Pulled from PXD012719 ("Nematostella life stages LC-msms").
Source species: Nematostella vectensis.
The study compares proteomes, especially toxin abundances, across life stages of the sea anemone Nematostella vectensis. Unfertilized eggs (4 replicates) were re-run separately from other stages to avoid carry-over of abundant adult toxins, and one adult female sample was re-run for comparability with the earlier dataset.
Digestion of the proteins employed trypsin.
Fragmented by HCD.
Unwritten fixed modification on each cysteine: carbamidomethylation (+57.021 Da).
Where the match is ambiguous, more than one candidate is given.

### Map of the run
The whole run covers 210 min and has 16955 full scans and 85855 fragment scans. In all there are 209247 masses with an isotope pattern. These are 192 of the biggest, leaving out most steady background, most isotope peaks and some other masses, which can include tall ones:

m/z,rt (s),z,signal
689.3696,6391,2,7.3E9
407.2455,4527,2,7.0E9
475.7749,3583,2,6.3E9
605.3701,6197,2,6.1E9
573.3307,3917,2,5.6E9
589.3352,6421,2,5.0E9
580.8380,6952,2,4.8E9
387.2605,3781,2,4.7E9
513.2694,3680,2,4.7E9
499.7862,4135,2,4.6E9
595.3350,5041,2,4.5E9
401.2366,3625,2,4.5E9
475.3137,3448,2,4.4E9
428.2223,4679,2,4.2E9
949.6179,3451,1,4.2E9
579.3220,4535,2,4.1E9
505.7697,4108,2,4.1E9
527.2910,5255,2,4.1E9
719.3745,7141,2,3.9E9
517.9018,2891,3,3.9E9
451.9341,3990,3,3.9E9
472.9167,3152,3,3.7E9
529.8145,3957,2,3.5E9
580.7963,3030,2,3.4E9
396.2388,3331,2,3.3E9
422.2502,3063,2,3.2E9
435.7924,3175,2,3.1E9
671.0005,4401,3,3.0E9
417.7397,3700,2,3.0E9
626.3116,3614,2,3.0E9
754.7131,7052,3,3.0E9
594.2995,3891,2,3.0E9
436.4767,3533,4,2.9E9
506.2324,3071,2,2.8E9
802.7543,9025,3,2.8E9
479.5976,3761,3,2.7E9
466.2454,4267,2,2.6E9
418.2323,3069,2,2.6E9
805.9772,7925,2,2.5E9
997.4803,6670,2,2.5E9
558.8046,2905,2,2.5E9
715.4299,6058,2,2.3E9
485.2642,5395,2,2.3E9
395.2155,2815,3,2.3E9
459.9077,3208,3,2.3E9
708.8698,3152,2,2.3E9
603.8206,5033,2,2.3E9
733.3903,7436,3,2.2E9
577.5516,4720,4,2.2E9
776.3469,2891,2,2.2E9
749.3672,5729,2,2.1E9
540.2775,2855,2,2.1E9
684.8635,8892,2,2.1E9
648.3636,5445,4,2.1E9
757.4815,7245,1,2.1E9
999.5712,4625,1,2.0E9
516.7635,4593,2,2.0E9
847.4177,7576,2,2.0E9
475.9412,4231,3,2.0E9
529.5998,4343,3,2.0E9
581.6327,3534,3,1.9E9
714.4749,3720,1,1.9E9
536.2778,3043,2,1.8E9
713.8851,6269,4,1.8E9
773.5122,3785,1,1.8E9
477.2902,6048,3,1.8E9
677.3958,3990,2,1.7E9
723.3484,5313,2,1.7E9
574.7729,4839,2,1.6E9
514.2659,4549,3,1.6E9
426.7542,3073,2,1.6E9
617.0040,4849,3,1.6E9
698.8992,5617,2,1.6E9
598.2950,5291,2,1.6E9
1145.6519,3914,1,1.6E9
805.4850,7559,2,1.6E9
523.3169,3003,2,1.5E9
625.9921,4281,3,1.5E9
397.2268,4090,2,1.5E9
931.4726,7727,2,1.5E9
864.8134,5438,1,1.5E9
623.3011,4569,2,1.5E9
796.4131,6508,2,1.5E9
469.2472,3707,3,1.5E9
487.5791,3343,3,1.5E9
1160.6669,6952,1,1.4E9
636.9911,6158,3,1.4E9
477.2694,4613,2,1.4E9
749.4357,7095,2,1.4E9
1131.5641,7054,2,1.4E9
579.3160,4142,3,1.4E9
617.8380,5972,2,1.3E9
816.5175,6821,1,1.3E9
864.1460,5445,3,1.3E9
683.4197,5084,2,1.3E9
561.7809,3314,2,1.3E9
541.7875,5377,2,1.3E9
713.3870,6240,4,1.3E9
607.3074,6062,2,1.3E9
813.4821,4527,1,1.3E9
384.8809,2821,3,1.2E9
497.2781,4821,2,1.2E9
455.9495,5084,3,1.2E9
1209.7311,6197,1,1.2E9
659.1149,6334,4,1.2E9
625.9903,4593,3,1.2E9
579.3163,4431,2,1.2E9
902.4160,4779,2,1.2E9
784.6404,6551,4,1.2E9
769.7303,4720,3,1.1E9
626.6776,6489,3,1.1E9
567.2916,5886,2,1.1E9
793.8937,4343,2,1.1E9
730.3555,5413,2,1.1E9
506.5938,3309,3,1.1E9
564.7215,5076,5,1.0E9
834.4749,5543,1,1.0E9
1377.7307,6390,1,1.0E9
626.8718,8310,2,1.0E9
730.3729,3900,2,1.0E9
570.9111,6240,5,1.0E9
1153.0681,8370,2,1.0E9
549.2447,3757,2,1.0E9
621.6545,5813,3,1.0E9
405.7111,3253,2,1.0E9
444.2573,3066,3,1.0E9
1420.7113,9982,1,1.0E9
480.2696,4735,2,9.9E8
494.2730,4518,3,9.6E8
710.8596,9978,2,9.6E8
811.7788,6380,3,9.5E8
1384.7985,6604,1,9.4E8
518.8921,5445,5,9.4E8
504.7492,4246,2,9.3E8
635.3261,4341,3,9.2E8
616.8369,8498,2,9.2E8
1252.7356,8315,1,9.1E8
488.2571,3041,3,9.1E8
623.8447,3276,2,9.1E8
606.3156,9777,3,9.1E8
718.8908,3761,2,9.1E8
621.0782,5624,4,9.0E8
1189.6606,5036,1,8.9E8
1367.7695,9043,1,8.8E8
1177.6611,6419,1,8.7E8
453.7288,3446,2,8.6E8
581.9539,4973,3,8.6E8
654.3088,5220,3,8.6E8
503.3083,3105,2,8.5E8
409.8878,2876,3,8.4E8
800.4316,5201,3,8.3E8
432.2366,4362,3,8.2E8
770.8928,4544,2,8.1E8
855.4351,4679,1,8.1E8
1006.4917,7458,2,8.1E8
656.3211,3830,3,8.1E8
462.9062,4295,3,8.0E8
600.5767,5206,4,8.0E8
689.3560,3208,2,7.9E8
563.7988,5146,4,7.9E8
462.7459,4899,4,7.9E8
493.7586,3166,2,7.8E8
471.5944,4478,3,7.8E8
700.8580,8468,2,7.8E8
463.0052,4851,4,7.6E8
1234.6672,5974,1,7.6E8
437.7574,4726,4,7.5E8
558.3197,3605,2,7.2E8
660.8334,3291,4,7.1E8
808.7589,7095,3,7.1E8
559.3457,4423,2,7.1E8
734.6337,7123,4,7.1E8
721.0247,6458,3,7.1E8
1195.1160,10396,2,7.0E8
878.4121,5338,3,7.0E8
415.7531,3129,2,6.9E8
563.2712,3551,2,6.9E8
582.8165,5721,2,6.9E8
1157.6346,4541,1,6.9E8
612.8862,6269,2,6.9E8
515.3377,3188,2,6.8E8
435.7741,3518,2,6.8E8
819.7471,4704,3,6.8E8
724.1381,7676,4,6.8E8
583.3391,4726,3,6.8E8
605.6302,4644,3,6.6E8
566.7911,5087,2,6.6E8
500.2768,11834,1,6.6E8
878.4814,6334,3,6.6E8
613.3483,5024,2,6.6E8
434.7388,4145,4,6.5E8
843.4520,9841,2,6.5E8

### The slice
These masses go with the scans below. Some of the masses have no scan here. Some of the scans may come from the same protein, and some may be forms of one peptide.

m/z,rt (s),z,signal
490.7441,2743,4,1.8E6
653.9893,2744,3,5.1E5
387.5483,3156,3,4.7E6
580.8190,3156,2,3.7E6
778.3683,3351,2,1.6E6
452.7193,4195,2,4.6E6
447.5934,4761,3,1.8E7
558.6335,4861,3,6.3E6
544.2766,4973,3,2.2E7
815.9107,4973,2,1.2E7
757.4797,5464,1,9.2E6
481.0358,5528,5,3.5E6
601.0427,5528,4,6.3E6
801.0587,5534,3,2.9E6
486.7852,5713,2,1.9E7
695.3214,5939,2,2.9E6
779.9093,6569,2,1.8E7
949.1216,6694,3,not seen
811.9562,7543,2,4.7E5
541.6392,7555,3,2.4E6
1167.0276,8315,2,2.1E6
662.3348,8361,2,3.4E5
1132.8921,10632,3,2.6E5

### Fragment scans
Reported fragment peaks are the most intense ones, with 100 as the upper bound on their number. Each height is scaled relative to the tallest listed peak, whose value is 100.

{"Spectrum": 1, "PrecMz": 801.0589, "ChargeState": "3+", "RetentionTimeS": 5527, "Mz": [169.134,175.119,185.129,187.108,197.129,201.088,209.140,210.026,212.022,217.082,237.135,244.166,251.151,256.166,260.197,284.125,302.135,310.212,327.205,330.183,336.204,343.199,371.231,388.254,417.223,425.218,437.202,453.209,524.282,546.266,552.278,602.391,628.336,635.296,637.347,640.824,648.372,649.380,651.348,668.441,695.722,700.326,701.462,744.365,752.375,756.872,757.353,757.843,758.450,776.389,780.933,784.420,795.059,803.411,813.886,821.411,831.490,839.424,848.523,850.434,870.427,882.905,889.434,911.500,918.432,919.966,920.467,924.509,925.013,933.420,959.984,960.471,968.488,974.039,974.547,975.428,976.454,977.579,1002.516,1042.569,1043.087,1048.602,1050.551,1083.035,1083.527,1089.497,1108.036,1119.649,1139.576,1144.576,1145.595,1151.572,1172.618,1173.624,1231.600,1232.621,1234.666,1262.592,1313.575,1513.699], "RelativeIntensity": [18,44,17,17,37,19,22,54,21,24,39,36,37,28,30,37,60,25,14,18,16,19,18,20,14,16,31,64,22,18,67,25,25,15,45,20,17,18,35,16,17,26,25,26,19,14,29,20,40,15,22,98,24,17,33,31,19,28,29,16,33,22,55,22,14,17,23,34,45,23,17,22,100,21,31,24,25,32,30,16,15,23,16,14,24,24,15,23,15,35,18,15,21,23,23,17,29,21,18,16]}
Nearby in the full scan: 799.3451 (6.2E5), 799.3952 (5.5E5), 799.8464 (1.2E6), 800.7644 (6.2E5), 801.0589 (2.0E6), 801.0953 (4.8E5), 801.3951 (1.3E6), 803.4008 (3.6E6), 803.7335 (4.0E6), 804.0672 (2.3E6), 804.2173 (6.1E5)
Assignment: VSDYPVILSLENHCNIENQR isolated at M+1
Confidence: probable, 90%
From: Phosphoinositide phospholipase C (NEMVEDRAFT_v1g114299, A7SDH9)
Marked peaks:
  175.12 y1
  417.22 y3
  546.27 y4
  330.18 y5++
  933.42 y7
  1313.58 y10
  1513.70 y12
  757.35 y12++
  813.89 y13++
  870.43 y14++
  919.97 y15++
  968.49 y16++
  187.11 b2
  302.14 b3
  959.98 y16-NH3++
  284.13 b3-H2O
  795.06 precursor-NH3+++
  920.47 y15++ isotope

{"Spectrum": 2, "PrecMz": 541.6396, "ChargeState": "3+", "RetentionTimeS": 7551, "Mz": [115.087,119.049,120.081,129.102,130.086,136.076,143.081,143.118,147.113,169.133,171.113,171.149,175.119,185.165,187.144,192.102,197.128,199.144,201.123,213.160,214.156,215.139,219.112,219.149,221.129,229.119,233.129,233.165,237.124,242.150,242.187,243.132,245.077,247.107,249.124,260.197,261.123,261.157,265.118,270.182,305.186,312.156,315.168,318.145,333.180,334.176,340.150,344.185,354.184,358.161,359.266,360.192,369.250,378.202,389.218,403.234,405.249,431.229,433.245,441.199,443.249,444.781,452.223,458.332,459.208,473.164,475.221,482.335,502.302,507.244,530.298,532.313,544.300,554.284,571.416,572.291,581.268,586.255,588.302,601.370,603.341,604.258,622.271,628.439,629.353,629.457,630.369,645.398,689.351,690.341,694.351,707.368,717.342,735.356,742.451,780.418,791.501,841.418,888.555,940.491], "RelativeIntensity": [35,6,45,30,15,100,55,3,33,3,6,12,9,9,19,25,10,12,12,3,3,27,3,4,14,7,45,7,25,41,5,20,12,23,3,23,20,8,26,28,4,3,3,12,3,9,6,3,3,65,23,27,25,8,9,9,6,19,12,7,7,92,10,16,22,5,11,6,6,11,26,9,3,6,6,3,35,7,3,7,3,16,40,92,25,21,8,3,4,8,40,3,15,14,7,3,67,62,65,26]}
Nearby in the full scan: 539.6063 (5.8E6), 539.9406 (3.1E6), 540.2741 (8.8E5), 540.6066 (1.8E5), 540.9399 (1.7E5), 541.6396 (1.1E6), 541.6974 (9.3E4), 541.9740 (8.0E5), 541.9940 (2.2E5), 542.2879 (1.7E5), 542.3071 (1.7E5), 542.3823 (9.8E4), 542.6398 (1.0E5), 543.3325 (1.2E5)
Assignment: YTLEDIPYGLVVIK
Confidence: confident, 99%
From: Opine dehydrogenase domain-containing protein (NEMVEDRAFT_v1g179381, A7RLH1)
Marked peaks:
  147.11 y1
  260.20 y2
  359.27 y3
  458.33 y4
  571.42 y5
  628.44 y6
  791.50 y7
  888.56 y8
  444.78 y8++
  265.12 b2
  378.20 b3
  507.24 b4
  622.27 b5
  735.36 b6
  129.10 y1-H2O
  130.09 y1-NH3
  242.19 y2-H2O
  247.11 b2-H2O
  360.19 b3-H2O
  604.26 b5-H2O
  717.34 b6-H2O
  237.12 a2
  270.18 internal GLV
  318.15 internal PYG
  334.18 internal YGL
  340.15 internal LED-H2O
  358.16 internal LED
  369.25 internal GLVV
  431.23 internal IPYG
  433.25 internal YGLV
  459.21 internal TLED
  530.30 internal PYGLV
  136.08 Imm-Y

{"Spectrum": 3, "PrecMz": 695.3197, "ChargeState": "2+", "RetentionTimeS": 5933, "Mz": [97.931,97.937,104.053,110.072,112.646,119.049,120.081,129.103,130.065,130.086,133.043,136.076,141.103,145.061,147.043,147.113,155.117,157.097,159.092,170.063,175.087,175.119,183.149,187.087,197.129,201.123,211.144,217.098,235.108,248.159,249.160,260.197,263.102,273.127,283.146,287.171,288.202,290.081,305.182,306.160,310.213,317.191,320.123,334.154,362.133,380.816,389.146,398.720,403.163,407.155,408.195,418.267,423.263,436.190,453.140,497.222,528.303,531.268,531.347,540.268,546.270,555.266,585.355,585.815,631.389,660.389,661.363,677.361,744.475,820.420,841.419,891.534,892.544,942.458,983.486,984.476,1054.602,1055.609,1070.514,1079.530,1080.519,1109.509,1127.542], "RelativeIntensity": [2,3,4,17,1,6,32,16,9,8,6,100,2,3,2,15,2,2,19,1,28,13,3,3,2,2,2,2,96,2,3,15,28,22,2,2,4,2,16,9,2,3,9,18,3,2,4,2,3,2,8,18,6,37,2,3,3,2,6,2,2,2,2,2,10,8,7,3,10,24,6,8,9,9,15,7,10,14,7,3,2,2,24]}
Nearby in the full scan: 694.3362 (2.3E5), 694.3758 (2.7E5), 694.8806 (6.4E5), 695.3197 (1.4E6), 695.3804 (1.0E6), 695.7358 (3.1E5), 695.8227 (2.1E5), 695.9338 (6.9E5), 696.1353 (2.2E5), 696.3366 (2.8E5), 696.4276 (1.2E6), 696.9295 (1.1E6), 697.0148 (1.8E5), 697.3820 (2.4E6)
Assignment: DFGSYCEILGTK
Confidence: confident, 99%
From: Opine dehydrogenase domain-containing protein (NEMVEDRAFT_v1g179381, A7RLH1)
Marked peaks:
  147.11 y1
  248.16 y2
  305.18 y3
  418.27 y4
  531.35 y5
  660.39 y6
  820.42 y7
  983.49 y8
  1070.51 y9
  1127.54 y10
  263.10 b2
  320.12 b3
  407.16 b4
  129.10 y1-H2O
  130.09 y1-NH3
  287.17 y3-H2O
  1109.51 y10-H2O
  555.27 y10-H2O++
  389.15 b4-H2O
  235.11 a2
  145.06 internal GS
  290.08 internal CE
  403.16 internal CEI
  453.14 internal YCE
  120.08 Imm-F
  133.04 Imm-C(cam)
  136.08 Imm-Y

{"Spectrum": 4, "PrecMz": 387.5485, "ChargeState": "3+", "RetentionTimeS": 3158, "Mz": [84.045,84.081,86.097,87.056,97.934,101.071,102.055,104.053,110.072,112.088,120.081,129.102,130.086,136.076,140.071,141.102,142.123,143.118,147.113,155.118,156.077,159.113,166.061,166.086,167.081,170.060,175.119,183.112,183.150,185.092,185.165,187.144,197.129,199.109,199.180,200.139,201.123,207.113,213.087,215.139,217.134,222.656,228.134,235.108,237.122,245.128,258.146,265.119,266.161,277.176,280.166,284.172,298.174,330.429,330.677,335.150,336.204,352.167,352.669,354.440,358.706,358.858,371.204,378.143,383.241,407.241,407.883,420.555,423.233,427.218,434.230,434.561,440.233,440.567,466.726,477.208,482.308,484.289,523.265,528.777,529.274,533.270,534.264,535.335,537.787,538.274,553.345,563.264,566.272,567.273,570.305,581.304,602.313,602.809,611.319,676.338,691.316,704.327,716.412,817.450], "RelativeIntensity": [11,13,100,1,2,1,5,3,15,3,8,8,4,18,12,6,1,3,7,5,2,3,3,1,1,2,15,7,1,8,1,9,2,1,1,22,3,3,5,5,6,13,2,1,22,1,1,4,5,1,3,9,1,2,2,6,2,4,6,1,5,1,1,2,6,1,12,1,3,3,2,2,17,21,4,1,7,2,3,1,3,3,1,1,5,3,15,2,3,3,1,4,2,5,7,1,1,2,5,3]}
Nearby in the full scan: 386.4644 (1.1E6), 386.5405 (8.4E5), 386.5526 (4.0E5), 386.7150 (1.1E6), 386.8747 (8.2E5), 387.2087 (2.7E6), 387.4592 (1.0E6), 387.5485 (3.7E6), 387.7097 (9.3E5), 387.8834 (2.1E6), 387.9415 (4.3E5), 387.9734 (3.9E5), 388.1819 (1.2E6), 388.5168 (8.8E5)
Assignment: ETITYAVVHK
Confidence: confident, 99%
From: WD repeat-containing protein 54 beta-propeller domain-containing protein (NEMVEDRAFT_v1g166198, A7S438)
Marked peaks:
  147.11 y1
  284.17 y2
  383.24 y3
  482.31 y4
  553.35 y5
  277.18 y5++
  716.41 y6
  358.71 y6++
  817.45 y7
  129.10 y1-H2O
  130.09 y1-NH3
  266.16 y2-H2O
  213.09 b2-H2O
  427.22 b4-H2O
  102.06 a1
  336.20 internal VVH
  407.24 internal AVVH
  84.05 Imm-E-H2O
  84.08 Imm-K-NH3
  86.10 Imm-L/I
  110.07 Imm-H
  136.08 Imm-Y

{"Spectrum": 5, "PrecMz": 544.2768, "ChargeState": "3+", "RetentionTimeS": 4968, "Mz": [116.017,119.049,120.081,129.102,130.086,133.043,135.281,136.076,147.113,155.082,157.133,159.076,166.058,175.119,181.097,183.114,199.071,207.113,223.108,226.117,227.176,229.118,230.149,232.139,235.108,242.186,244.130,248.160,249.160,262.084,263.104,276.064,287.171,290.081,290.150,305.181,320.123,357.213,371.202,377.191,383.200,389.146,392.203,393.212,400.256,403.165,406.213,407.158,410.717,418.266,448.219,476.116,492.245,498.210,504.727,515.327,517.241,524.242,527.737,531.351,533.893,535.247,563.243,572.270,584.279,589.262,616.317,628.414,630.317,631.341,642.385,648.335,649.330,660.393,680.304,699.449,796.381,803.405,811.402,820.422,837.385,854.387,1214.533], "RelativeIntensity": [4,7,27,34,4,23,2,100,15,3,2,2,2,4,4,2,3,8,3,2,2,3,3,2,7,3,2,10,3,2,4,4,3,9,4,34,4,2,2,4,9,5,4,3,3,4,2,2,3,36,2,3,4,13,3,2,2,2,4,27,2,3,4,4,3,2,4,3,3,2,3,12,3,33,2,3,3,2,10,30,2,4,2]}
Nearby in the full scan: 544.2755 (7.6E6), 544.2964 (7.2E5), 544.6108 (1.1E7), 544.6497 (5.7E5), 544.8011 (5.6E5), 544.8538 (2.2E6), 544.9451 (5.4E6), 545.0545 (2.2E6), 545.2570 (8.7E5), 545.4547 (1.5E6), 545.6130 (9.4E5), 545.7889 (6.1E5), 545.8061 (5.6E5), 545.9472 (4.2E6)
Against scan 3, the neutral mass is about 241.18 Da heavier. The peaks in common include scan 3's y1, y2, y3, y4, y5, y6 and y7. Moved by the same mass: scan 3's b4 to 648.34 (b6 here).
Assignment: LKDFGSYCEILGTK
Confidence: confident, 99%
From: Opine dehydrogenase domain-containing protein (NEMVEDRAFT_v1g179381, A7RLH1)
Marked peaks:
  147.11 y1
  248.16 y2
  305.18 y3
  418.27 y4
  531.35 y5
  660.39 y6
  820.42 y7
  410.72 y7++
  492.25 y8++
  242.19 b2
  357.21 b3
  648.34 b6
  811.40 b7
  129.10 y1-H2O
  130.09 y1-NH3
  230.15 y2-H2O
  287.17 y3-H2O
  400.26 y4-H2O
  642.39 y6-H2O
  244.13 b4-NH3++
  159.08 internal GT
  227.18 internal IL
  235.11 internal DF-CO
  262.08 internal CE-CO
  263.10 internal DF
  290.08 internal CE
  320.12 internal DFG
  403.17 internal CEI
  407.16 internal DFGS
  448.22 internal KDFG
  120.08 Imm-F
  133.04 Imm-C(cam)
  136.08 Imm-Y

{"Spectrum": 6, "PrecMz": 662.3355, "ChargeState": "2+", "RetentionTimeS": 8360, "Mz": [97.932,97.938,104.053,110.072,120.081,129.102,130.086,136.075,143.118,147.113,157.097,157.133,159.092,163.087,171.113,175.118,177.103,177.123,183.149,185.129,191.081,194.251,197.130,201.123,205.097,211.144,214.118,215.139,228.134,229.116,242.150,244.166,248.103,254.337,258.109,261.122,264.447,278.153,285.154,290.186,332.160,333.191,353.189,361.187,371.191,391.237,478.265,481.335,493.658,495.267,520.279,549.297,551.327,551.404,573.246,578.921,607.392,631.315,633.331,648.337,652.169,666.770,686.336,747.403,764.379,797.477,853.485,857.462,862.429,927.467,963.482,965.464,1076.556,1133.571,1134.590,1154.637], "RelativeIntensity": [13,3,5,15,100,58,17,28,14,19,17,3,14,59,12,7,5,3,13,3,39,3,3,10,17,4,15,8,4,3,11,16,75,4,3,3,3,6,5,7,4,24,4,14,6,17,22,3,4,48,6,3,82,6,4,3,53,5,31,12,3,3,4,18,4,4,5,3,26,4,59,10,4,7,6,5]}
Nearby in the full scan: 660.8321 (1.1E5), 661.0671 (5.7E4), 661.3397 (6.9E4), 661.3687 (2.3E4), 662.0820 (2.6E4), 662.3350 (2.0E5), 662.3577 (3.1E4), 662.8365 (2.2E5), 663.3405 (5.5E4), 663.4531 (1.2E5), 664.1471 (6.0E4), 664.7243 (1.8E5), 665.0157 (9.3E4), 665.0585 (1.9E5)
Assignment: [+43.0058]-FGITDVQELMK
Confidence: probable, 90%
From: Opine dehydrogenase domain-containing protein (NEMVEDRAFT_v1g179381, A7RLH1)
Marked peaks:
  147.11 y1
  278.15 y2
  391.24 y3
  520.28 y4
  648.34 y5
  747.40 y6
  862.43 y7
  963.48 y8
  1076.56 y9
  191.08 b1
  248.10 b2
  361.19 b3
  129.10 y1-H2O
  130.09 y1-NH3
  631.32 y5-NH3
  163.09 a1
  333.19 a3
  143.12 internal GI-CO
  171.11 internal GI
  197.13 internal IT-H2O
  215.14 internal IT
  228.13 internal VQ
  258.11 internal QE
  371.19 internal QEL
  104.05 Imm-M
  120.08 Imm-F

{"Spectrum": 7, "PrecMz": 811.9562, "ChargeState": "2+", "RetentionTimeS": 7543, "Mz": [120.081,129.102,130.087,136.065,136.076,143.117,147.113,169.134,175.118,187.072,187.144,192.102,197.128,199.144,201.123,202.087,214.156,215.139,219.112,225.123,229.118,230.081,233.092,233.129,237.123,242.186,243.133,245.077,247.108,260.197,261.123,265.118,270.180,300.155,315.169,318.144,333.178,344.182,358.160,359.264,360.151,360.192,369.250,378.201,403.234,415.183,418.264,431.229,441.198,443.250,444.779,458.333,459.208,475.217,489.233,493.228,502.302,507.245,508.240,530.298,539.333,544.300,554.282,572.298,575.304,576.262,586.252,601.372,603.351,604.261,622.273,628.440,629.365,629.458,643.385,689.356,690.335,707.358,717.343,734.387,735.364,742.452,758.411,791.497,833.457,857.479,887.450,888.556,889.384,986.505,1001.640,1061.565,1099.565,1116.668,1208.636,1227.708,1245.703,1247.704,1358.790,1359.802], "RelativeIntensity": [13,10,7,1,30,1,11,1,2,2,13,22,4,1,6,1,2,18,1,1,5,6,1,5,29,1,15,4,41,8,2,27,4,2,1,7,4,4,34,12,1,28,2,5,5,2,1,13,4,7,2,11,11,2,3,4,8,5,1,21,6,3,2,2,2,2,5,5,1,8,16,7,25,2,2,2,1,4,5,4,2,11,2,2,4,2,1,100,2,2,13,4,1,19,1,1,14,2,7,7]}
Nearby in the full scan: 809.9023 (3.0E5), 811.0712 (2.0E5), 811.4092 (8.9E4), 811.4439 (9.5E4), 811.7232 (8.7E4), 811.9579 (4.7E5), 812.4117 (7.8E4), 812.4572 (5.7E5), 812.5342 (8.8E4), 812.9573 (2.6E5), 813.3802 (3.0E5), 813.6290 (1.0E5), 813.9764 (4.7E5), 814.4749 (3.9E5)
Same neutral mass as scan 2, at another charge and at about the same time. The peaks in common include that scan's y1, y2, y3, y4, y6, y7, y8 and y8++.
Assignment: YTLEDIPYGLVVIK
Confidence: confident, 99%
From: Opine dehydrogenase domain-containing protein (NEMVEDRAFT_v1g179381, A7RLH1)
Marked peaks:
  147.11 y1
  260.20 y2
  359.26 y3
  458.33 y4
  628.44 y6
  791.50 y7
  888.56 y8
  444.78 y8++
  1001.64 y9
  1116.67 y10
  1245.70 y11
  1358.79 y12
  265.12 b2
  378.20 b3
  507.25 b4
  622.27 b5
  735.36 b6
  129.10 y1-H2O
  130.09 y1-NH3
  242.19 y2-H2O
  1227.71 y11-H2O
  247.11 b2-H2O
  360.19 b3-H2O
  489.23 b4-H2O
  604.26 b5-H2O
  717.34 b6-H2O
  237.12 a2
  707.36 a6
  187.14 internal TL-CO
  197.13 internal TL-H2O
  199.14 internal VV
  201.12 internal DI-CO
  215.14 internal TL
  225.12 internal LE-H2O
  229.12 internal DI
  233.13 internal PY-CO
  243.13 internal LE
  245.08 internal ED
  261.12 internal PY
  270.18 internal GLV
  318.14 internal PYG
  344.18 internal TLE
  358.16 internal LED
  369.25 internal GLVV
  431.23 internal IPYG
  459.21 internal TLED
  530.30 internal PYGLV
  629.37 internal PYGLVV
  136.08 Imm-Y
  1359.80 y12 isotope

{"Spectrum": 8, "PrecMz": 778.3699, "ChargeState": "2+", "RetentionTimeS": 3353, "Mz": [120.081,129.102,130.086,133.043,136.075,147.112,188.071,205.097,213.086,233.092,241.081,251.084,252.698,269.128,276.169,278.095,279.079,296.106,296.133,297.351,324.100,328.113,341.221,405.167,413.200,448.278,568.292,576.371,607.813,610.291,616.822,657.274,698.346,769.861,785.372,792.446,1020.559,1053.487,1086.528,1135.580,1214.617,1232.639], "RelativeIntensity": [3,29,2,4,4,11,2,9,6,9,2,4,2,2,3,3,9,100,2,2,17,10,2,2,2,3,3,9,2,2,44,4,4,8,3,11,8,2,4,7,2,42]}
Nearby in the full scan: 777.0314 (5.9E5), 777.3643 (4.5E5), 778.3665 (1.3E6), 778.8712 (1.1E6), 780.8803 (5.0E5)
Assignment: CYPDDITDKSTLK
Confidence: confident, 99%
From: Opine dehydrogenase domain-containing protein (NEMVEDRAFT_v1g179381, A7RLH1)
Marked peaks:
  147.11 y1
  448.28 y4
  576.37 y5
  792.45 y7
  1020.56 y9
  1135.58 y10
  568.29 y10++
  1232.64 y11
  616.82 y11++
  698.35 y12++
  324.10 b2
  129.10 y1-H2O
  130.09 y1-NH3
  1214.62 y11-H2O
  607.81 y11-H2O++
  133.04 a1
  296.11 a2
  769.86 precursor-NH3++
  213.09 internal PD
  328.11 internal PDD
  657.27 internal PDDITD
  136.08 Imm-Y

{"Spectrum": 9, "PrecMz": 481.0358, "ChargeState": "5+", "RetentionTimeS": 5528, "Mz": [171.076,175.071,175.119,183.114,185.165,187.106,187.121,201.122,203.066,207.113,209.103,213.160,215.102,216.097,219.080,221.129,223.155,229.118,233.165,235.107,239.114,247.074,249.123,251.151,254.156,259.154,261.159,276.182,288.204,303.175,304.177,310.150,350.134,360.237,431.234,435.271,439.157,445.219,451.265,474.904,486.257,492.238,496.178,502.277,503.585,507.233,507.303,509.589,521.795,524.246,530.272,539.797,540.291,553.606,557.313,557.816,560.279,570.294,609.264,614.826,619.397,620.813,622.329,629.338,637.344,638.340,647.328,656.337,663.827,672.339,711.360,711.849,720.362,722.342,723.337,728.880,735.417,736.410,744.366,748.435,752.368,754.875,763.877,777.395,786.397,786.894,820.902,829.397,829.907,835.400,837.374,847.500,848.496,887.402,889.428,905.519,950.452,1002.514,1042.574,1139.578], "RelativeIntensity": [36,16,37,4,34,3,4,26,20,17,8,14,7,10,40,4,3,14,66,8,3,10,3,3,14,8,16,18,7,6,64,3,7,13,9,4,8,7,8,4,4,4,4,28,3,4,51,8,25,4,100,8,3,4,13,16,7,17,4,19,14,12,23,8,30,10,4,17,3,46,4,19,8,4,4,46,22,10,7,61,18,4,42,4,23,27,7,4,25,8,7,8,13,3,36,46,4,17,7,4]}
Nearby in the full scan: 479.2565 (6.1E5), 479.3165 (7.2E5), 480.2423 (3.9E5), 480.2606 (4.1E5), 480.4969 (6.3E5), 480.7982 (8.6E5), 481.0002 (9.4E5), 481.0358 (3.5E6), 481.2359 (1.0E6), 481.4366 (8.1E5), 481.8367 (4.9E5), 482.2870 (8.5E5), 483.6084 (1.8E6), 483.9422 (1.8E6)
Assignment: RFPEVDMSQATHIHDWYLR
Confidence: confident, 99%
From: Opine dehydrogenase domain-containing protein (NEMVEDRAFT_v1g179381, A7RLH1)
Marked peaks:
  175.12 y1
  288.20 y2
  451.27 y3
  637.34 y4
  752.37 y5
  889.43 y6
  445.22 y6++
  1002.51 y7
  1139.58 y8
  570.29 y8++
  620.81 y9++
  656.34 y10++
  720.36 y11++
  763.88 y12++
  509.59 y12+++
  829.40 y13++
  304.18 b2
  530.27 b4
  629.34 b5
  744.37 b6
  647.33 y10-H2O++
  711.36 y11-H2O++
  711.85 y11-NH3++
  754.88 y12-H2O++
  276.18 a2
  502.28 a4
  310.15 internal ATH

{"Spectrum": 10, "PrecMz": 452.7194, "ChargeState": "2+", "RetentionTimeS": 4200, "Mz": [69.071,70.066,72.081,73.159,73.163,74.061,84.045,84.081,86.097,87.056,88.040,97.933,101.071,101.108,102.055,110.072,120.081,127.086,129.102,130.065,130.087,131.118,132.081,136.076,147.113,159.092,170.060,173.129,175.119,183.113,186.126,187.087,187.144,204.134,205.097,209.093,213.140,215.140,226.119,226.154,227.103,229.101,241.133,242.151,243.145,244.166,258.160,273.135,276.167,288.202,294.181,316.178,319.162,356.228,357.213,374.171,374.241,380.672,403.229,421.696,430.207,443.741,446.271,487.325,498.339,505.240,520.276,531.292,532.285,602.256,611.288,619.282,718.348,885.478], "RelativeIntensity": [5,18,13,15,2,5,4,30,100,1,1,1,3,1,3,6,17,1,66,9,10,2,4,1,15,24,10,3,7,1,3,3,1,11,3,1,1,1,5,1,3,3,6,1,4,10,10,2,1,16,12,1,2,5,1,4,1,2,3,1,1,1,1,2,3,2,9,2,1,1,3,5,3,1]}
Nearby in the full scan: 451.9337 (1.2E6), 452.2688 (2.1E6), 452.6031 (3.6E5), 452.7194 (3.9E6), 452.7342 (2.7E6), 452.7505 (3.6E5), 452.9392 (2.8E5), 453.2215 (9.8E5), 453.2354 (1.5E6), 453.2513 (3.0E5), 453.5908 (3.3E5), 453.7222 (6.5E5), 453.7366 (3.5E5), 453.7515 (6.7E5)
Assignment: WVNWDGK
Confidence: confident, 99%
From: Opine dehydrogenase domain-containing protein (NEMVEDRAFT_v1g179381, A7RLH1)
Marked peaks:
  147.11 y1
  204.13 y2
  319.16 y3
  505.24 y4
  619.28 y5
  718.35 y6
  129.10 y1-H2O
  130.09 y1-NH3
  602.26 y5-NH3
  258.16 a2
  72.08 Imm-V
  84.08 Imm-K-NH3
  87.06 Imm-N
  88.04 Imm-D
  101.11 Imm-K
  159.09 Imm-W

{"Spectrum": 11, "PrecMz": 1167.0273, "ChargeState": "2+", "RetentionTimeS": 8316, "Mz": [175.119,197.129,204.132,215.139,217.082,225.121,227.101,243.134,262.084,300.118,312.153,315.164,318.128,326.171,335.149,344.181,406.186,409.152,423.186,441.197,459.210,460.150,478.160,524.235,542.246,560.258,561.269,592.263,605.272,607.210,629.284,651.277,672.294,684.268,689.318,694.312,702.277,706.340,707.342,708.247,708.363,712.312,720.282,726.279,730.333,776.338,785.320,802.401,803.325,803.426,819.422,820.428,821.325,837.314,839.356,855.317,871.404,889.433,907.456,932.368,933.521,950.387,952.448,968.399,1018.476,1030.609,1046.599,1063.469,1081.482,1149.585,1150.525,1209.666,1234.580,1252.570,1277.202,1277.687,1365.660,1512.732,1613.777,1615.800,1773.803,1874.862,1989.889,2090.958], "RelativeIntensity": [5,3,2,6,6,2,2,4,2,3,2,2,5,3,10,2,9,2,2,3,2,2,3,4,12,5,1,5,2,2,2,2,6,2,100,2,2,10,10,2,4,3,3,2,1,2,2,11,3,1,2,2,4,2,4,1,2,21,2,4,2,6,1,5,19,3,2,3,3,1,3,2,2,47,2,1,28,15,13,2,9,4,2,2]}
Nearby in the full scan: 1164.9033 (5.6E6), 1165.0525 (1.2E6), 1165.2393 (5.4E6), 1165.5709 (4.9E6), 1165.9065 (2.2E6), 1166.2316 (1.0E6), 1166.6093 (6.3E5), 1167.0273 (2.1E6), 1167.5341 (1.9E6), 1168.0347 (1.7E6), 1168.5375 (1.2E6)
Assignment: EITDTCTFLSFESLPWACR
Confidence: confident, 99%
From: Opine dehydrogenase domain-containing protein (NEMVEDRAFT_v1g179381, A7RLH1)
Marked peaks:
  175.12 y1
  335.15 y2
  406.19 y3
  592.26 y4
  689.32 y5
  802.40 y6
  889.43 y7
  1018.48 y8
  1252.57 y10
  1365.66 y11
  1512.73 y12
  1613.78 y13
  1773.80 y14
  1874.86 y15
  1989.89 y16
  2090.96 y17
  243.13 b2
  344.18 b3
  459.21 b4
  560.26 b5
  720.28 b6
  821.33 b7
  968.40 b8
  1081.48 b9
  672.29 y5-NH3
  1234.58 y10-H2O
  225.12 b2-H2O
  326.17 b3-H2O
  441.20 b4-H2O
  542.25 b5-H2O
  702.28 b6-H2O
  803.33 b7-H2O
  950.39 b8-H2O
  1063.47 b9-H2O
  215.14 a2
  217.08 internal TD
  262.08 internal TC
  300.12 internal TDT-H2O
  318.13 internal TDT
  409.15 internal CTF
  478.16 internal TDTC

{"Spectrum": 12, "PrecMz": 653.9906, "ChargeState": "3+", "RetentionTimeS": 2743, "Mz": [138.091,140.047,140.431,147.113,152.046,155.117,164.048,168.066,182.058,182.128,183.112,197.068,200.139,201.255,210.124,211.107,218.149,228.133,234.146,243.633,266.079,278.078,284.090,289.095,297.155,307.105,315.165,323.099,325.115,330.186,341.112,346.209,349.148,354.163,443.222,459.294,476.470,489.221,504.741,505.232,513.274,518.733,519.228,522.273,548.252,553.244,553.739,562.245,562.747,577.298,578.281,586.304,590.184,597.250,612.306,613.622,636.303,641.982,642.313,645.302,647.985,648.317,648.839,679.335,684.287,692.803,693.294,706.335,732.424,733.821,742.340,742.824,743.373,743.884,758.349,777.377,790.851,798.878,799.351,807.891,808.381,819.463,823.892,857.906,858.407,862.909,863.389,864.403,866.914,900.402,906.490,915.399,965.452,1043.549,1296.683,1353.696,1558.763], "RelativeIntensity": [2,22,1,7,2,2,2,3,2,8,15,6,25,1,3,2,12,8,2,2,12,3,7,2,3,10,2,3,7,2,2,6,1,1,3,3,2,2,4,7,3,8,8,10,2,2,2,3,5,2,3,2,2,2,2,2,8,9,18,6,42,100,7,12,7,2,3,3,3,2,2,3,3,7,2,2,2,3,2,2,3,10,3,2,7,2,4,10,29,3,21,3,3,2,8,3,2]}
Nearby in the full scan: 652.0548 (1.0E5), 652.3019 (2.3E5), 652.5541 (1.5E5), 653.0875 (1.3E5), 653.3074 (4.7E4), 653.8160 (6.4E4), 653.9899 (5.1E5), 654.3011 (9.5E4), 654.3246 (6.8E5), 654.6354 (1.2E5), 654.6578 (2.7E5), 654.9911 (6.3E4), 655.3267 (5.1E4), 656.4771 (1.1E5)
Assignment: QVSCKGEGAHSSSSVLQAK
Confidence: confident, 99%
From: WD repeat-containing protein 54 beta-propeller domain-containing protein (NEMVEDRAFT_v1g166198, A7S438)
Marked peaks:
  147.11 y1
  218.15 y2
  346.21 y3
  459.29 y4
  732.42 y7
  819.46 y8
  906.49 y9
  1043.55 y10
  522.27 y10++
  586.30 y12++
  679.34 y14++
  743.37 y15++
  866.91 y17++
  578.28 y17+++
  228.13 b2
  315.17 b3
  807.89 b16++
  513.27 y10-H2O++
  577.30 y12-H2O++
  857.91 y17-H2O++
  858.41 y17-NH3++
  210.12 b2-H2O
  211.11 b2-NH3
  297.16 b3-H2O
  642.31 b6-H2O
  900.40 b9-NH3
  518.73 b10-H2O++
  519.23 b10-NH3++
  562.25 b11-H2O++
  562.75 b11-NH3++
  692.80 b14-H2O++
  693.29 b14-NH3++
  742.34 b15-H2O++
  742.82 b15-NH3++
  798.88 b16-H2O++
  862.91 b17-H2O++
  863.39 b17-NH3++
  200.14 a2
  647.99 precursor-H2O+++
  648.32 precursor-NH3+++

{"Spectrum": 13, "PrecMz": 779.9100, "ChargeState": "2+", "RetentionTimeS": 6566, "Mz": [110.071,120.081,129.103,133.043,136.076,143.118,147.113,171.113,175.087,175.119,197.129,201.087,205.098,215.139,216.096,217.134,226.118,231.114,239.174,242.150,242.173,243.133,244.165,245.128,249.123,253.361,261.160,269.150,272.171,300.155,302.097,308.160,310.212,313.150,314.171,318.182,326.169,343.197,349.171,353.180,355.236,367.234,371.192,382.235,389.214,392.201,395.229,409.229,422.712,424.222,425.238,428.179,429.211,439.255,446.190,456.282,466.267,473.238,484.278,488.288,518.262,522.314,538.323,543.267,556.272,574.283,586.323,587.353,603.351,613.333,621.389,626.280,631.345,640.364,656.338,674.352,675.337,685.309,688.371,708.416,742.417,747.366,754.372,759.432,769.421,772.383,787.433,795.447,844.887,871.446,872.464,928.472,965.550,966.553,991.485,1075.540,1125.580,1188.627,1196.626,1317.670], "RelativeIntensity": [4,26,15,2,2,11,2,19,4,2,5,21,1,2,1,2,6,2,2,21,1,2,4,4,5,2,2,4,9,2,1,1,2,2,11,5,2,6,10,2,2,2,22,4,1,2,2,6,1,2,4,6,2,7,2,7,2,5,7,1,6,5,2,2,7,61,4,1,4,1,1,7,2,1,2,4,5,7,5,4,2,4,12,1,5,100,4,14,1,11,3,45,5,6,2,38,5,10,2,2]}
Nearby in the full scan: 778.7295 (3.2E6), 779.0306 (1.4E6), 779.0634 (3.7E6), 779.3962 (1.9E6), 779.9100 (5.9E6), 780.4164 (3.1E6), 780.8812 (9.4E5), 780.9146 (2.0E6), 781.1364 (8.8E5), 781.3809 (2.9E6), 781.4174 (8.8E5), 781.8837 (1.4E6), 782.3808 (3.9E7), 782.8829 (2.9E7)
Assignment: GLAELFGVPTPQSDK
Confidence: likely, 80%
Next best: GIAELFGVPTPQSDK, unlikely, 20%
These differ only by I and L, which have the same mass.
From: Opine dehydrogenase domain-containing protein (NEMVEDRAFT_v1g179381, A7RLH1)
Marked peaks for the leading candidate:
  147.11 y1
  349.17 y3
  574.28 y5
  675.34 y6
  772.38 y7
  871.45 y8
  928.47 y9
  1075.54 y10
  1188.63 y11
  1317.67 y12
  171.11 b2
  242.15 b3
  371.19 b4
  484.28 b5
  631.35 b6
  688.37 b7
  787.43 b8
  129.10 y1-H2O
  556.27 y5-H2O
  754.37 y7-H2O
  353.18 b4-H2O
  466.27 b5-H2O
  613.33 b6-H2O
  769.42 b8-H2O
  143.12 a2
  343.20 a4
  456.28 a5
  603.35 a6
  197.13 internal VP
  201.09 internal AE
  215.14 internal EL-CO
  216.10 internal QS
  226.12 internal PQ
  243.13 internal EL
  261.16 internal LF
  313.15 internal PQS
  314.17 internal LAE
  318.18 internal LFG
  395.23 internal VPTP
  424.22 internal PTPQ
  428.18 internal PQSD
  626.28 internal PTPQSD
  120.08 Imm-F
Probably mixed in: GFKGEDLPFFACGISSVIHPR (3+, m/z 778.73): y1 175.12, b2 205.10, y2 272.17, y3 409.23, y4 522.31, y6 708.42, b7 747.37, y7 795.45, y9 965.55, b9 991.49, y10 1125.58, y11 1196.63

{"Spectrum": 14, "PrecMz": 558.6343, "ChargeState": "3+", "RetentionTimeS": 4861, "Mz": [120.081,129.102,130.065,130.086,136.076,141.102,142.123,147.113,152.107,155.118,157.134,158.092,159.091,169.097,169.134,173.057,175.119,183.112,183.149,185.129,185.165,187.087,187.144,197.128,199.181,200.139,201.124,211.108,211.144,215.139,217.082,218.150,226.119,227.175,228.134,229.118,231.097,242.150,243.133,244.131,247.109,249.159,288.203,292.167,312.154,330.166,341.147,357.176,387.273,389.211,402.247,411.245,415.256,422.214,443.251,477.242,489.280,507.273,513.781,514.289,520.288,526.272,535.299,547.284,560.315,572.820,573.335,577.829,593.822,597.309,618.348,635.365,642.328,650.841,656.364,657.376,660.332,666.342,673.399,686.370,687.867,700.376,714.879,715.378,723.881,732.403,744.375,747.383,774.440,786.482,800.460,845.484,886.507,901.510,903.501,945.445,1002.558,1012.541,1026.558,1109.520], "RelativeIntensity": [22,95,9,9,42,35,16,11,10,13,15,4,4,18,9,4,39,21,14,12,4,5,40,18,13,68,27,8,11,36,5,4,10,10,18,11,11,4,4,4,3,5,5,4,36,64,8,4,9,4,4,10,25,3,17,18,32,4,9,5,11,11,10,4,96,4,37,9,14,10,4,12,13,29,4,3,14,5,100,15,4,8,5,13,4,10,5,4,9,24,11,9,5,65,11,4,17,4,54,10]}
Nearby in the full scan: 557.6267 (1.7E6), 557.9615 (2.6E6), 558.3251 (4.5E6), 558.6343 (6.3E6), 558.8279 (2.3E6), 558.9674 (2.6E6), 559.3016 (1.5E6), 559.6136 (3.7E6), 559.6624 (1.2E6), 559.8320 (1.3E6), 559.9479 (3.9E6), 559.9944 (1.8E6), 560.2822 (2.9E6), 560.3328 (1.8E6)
Assignment: NLEYKPENLGEVLR
Confidence: confident, 99%
From: Transmembrane 9 superfamily member (NEMVEDRAFT_v1g240907, A7RV70)
Marked peaks:
  175.12 y1
  288.20 y2
  387.27 y3
  573.34 y5
  800.46 y7
  1026.56 y9
  513.78 y9++
  577.83 y10++
  723.88 y12++
  228.13 b2
  357.18 b3
  158.09 y1-NH3
  650.84 y11-NH3++
  714.88 y12-H2O++
  211.11 b2-NH3
  200.14 a2
  341.15 internal PEN
  136.08 Imm-Y

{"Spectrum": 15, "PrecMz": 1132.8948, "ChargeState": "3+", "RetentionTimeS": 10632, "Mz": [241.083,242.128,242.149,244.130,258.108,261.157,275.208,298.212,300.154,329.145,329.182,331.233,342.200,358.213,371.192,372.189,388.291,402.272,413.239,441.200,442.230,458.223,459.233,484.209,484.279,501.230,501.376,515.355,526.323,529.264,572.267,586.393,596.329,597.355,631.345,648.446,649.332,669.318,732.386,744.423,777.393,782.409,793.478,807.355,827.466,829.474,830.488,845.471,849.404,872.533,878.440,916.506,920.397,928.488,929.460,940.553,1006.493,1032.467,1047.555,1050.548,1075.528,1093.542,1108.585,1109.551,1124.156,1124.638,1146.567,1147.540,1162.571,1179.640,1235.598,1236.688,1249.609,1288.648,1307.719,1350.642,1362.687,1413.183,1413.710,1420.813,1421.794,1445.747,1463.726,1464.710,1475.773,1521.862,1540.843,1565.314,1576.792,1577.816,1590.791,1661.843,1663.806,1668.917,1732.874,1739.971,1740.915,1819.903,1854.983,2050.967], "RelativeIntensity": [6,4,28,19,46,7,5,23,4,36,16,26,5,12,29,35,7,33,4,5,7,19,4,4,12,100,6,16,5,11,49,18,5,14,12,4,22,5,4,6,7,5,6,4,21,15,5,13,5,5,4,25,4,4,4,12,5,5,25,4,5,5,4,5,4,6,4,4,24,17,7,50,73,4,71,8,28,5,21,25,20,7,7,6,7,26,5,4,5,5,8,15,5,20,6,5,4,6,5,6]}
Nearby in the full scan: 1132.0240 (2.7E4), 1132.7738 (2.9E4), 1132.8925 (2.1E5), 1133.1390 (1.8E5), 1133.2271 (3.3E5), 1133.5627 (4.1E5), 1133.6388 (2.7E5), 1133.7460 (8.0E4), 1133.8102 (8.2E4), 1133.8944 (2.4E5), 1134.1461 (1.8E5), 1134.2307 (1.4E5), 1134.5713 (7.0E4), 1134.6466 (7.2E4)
Assignment: [+43.0058]-SLQEAPLFYQGATQSAADLLSDMSNEALAIAK
Confidence: probable, 90%
From: Opine dehydrogenase domain-containing protein (NEMVEDRAFT_v1g179381, A7RLH1)
Marked peaks:
  331.23 y3
  402.27 y4
  515.36 y5
  586.39 y6
  829.47 y8
  916.51 y9
  1047.56 y10
  1162.57 y11
  1249.61 y12
  1362.69 y13
  1475.77 y14
  1590.79 y15
  1661.84 y16
  1732.87 y17
  1819.90 y18
  1413.18 y27++
  244.13 b2
  372.19 b3
  501.23 b4
  572.27 b5
  669.32 b6
  782.41 b7
  929.46 b8
  484.21 b4-NH3
  242.15 internal LQ
  258.11 internal QE
  261.16 internal LF
  298.21 internal LAI
  300.15 internal ADL
  329.15 internal QEA
  342.20 internal DLL
  358.21 internal PLF
  371.19 internal LQE
  413.24 internal ADLL
  442.23 internal LQEA
  649.33 internal PLFYQ

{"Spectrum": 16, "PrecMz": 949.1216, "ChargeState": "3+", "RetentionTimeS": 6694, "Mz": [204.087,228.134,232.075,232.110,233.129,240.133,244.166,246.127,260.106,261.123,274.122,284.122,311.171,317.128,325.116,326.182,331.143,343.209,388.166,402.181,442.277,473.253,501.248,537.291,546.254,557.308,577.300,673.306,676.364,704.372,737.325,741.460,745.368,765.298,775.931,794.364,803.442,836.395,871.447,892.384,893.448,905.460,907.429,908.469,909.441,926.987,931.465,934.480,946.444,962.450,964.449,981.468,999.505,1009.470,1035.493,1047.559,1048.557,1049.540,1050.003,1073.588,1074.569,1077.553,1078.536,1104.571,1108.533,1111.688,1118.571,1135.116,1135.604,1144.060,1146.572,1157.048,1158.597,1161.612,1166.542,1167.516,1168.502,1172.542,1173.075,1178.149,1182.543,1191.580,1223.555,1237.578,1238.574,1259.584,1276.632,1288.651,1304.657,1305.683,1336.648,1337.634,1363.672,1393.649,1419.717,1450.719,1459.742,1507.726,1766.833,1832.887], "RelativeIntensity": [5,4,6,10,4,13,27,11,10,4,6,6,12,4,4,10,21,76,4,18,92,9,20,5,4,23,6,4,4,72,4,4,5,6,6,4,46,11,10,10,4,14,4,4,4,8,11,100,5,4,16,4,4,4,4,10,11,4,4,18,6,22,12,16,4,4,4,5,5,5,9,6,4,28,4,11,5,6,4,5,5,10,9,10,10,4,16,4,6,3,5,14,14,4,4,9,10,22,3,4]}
Assignment: GICAVGDKYICVGSSDGGIMVFDVPAR isolated at M+2
Confidence: confident, 99%
From: WD repeat-containing protein 54 beta-propeller domain-containing protein (NEMVEDRAFT_v1g166198, A7S438)
Marked peaks:
  343.21 y3
  442.28 y4
  557.31 y5
  704.37 y6
  803.44 y7
  934.48 y8
  1047.56 y9
  1104.57 y10
  1161.61 y11
  1276.63 y12
  1363.67 y13
  1450.72 y14
  1507.73 y15
  1766.83 y17
  331.14 b3
  402.18 b4
  501.25 b5
  673.31 b7
  964.45 b9
  1077.55 b10
  1237.58 b11
  1336.65 b12
  1393.65 b13
  326.18 y3-NH3
  1259.58 y12-NH3
  745.37 y15-H2O++
  931.47 y18-H2O++
  946.44 b9-H2O
  473.25 a5
  1049.54 a10
  228.13 internal AVG
  232.08 internal CA
  232.11 internal CV-CO
  246.13 internal IC-CO
  260.11 internal CV
  274.12 internal IC
  317.13 internal CVG
  388.17 internal CAVG
  1048.56 y9 isotope
  1238.57 b11 isotope

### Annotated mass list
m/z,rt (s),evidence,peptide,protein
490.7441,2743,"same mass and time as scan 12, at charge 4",QVSCKGEGAHSSSSVLQAK,WD repeat-containing protein 54 beta-propeller domain-containing protein (A7S438)
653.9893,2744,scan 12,QVSCKGEGAHSSSSVLQAK,WD repeat-containing protein 54 beta-propeller domain-containing protein (A7S438)
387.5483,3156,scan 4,ETITYAVVHK,WD repeat-containing protein 54 beta-propeller domain-containing protein (A7S438)
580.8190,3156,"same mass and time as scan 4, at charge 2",ETITYAVVHK,WD repeat-containing protein 54 beta-propeller domain-containing protein (A7S438)
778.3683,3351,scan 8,CYPDDITDKSTLK,Opine dehydrogenase domain-containing protein (A7RLH1)
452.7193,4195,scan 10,WVNWDGK,Opine dehydrogenase domain-containing protein (A7RLH1)
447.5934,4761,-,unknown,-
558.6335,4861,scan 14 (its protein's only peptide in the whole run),NLEYKPENLGEVLR,Transmembrane 9 superfamily member (A7RV70) (rests on one peptide)
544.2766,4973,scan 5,LKDFGSYCEILGTK,Opine dehydrogenase domain-containing protein (A7RLH1)
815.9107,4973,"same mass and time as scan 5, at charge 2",LKDFGSYCEILGTK,Opine dehydrogenase domain-containing protein (A7RLH1)
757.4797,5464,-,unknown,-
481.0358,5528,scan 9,RFPEVDMSQATHIHDWYLR,Opine dehydrogenase domain-containing protein (A7RLH1)
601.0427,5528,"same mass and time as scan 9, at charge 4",RFPEVDMSQATHIHDWYLR,Opine dehydrogenase domain-containing protein (A7RLH1)
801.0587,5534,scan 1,VSDYPVILSLENHCNIENQR isolated at M+1,Phosphoinositide phospholipase C (A7SDH9)
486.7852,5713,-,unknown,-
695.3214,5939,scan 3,DFGSYCEILGTK,Opine dehydrogenase domain-containing protein (A7RLH1)
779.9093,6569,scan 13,GLAELFGVPTPQSDK (I or L uncertain),Opine dehydrogenase domain-containing protein (A7RLH1)
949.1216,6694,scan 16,GICAVGDKYICVGSSDGGIMVFDVPAR isolated at M+2,WD repeat-containing protein 54 beta-propeller domain-containing protein (A7S438)
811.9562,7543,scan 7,YTLEDIPYGLVVIK,Opine dehydrogenase domain-containing protein (A7RLH1)
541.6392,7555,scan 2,YTLEDIPYGLVVIK,Opine dehydrogenase domain-containing protein (A7RLH1)
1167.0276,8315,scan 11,EITDTCTFLSFESLPWACR,Opine dehydrogenase domain-containing protein (A7RLH1)
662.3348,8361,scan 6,[+43.0058]-FGITDVQELMK,Opine dehydrogenase domain-containing protein (A7RLH1)
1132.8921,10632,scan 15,[+43.0058]-SLQEAPLFYQGATQSAADLLSDMSNEALAIAK,Opine dehydrogenase domain-containing protein (A7RLH1)

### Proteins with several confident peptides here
- Scans 2, 3, 5, 6, 7, 8, 9, 10, 11, 13 and 15: 10 peptides of Opine dehydrogenase domain-containing protein (NEMVEDRAFT_v1g179381, A7RLH1). These scans cover residues 134-166, 225-263, 268-299, 330-358 and 391-401 of its 402 residues.
- Scans 4, 12 and 16: 3 peptides of WD repeat-containing protein 54 beta-propeller domain-containing protein (NEMVEDRAFT_v1g166198, A7S438). These scans cover residues 30-39, 57-75 and 124-150 of its 324 residues.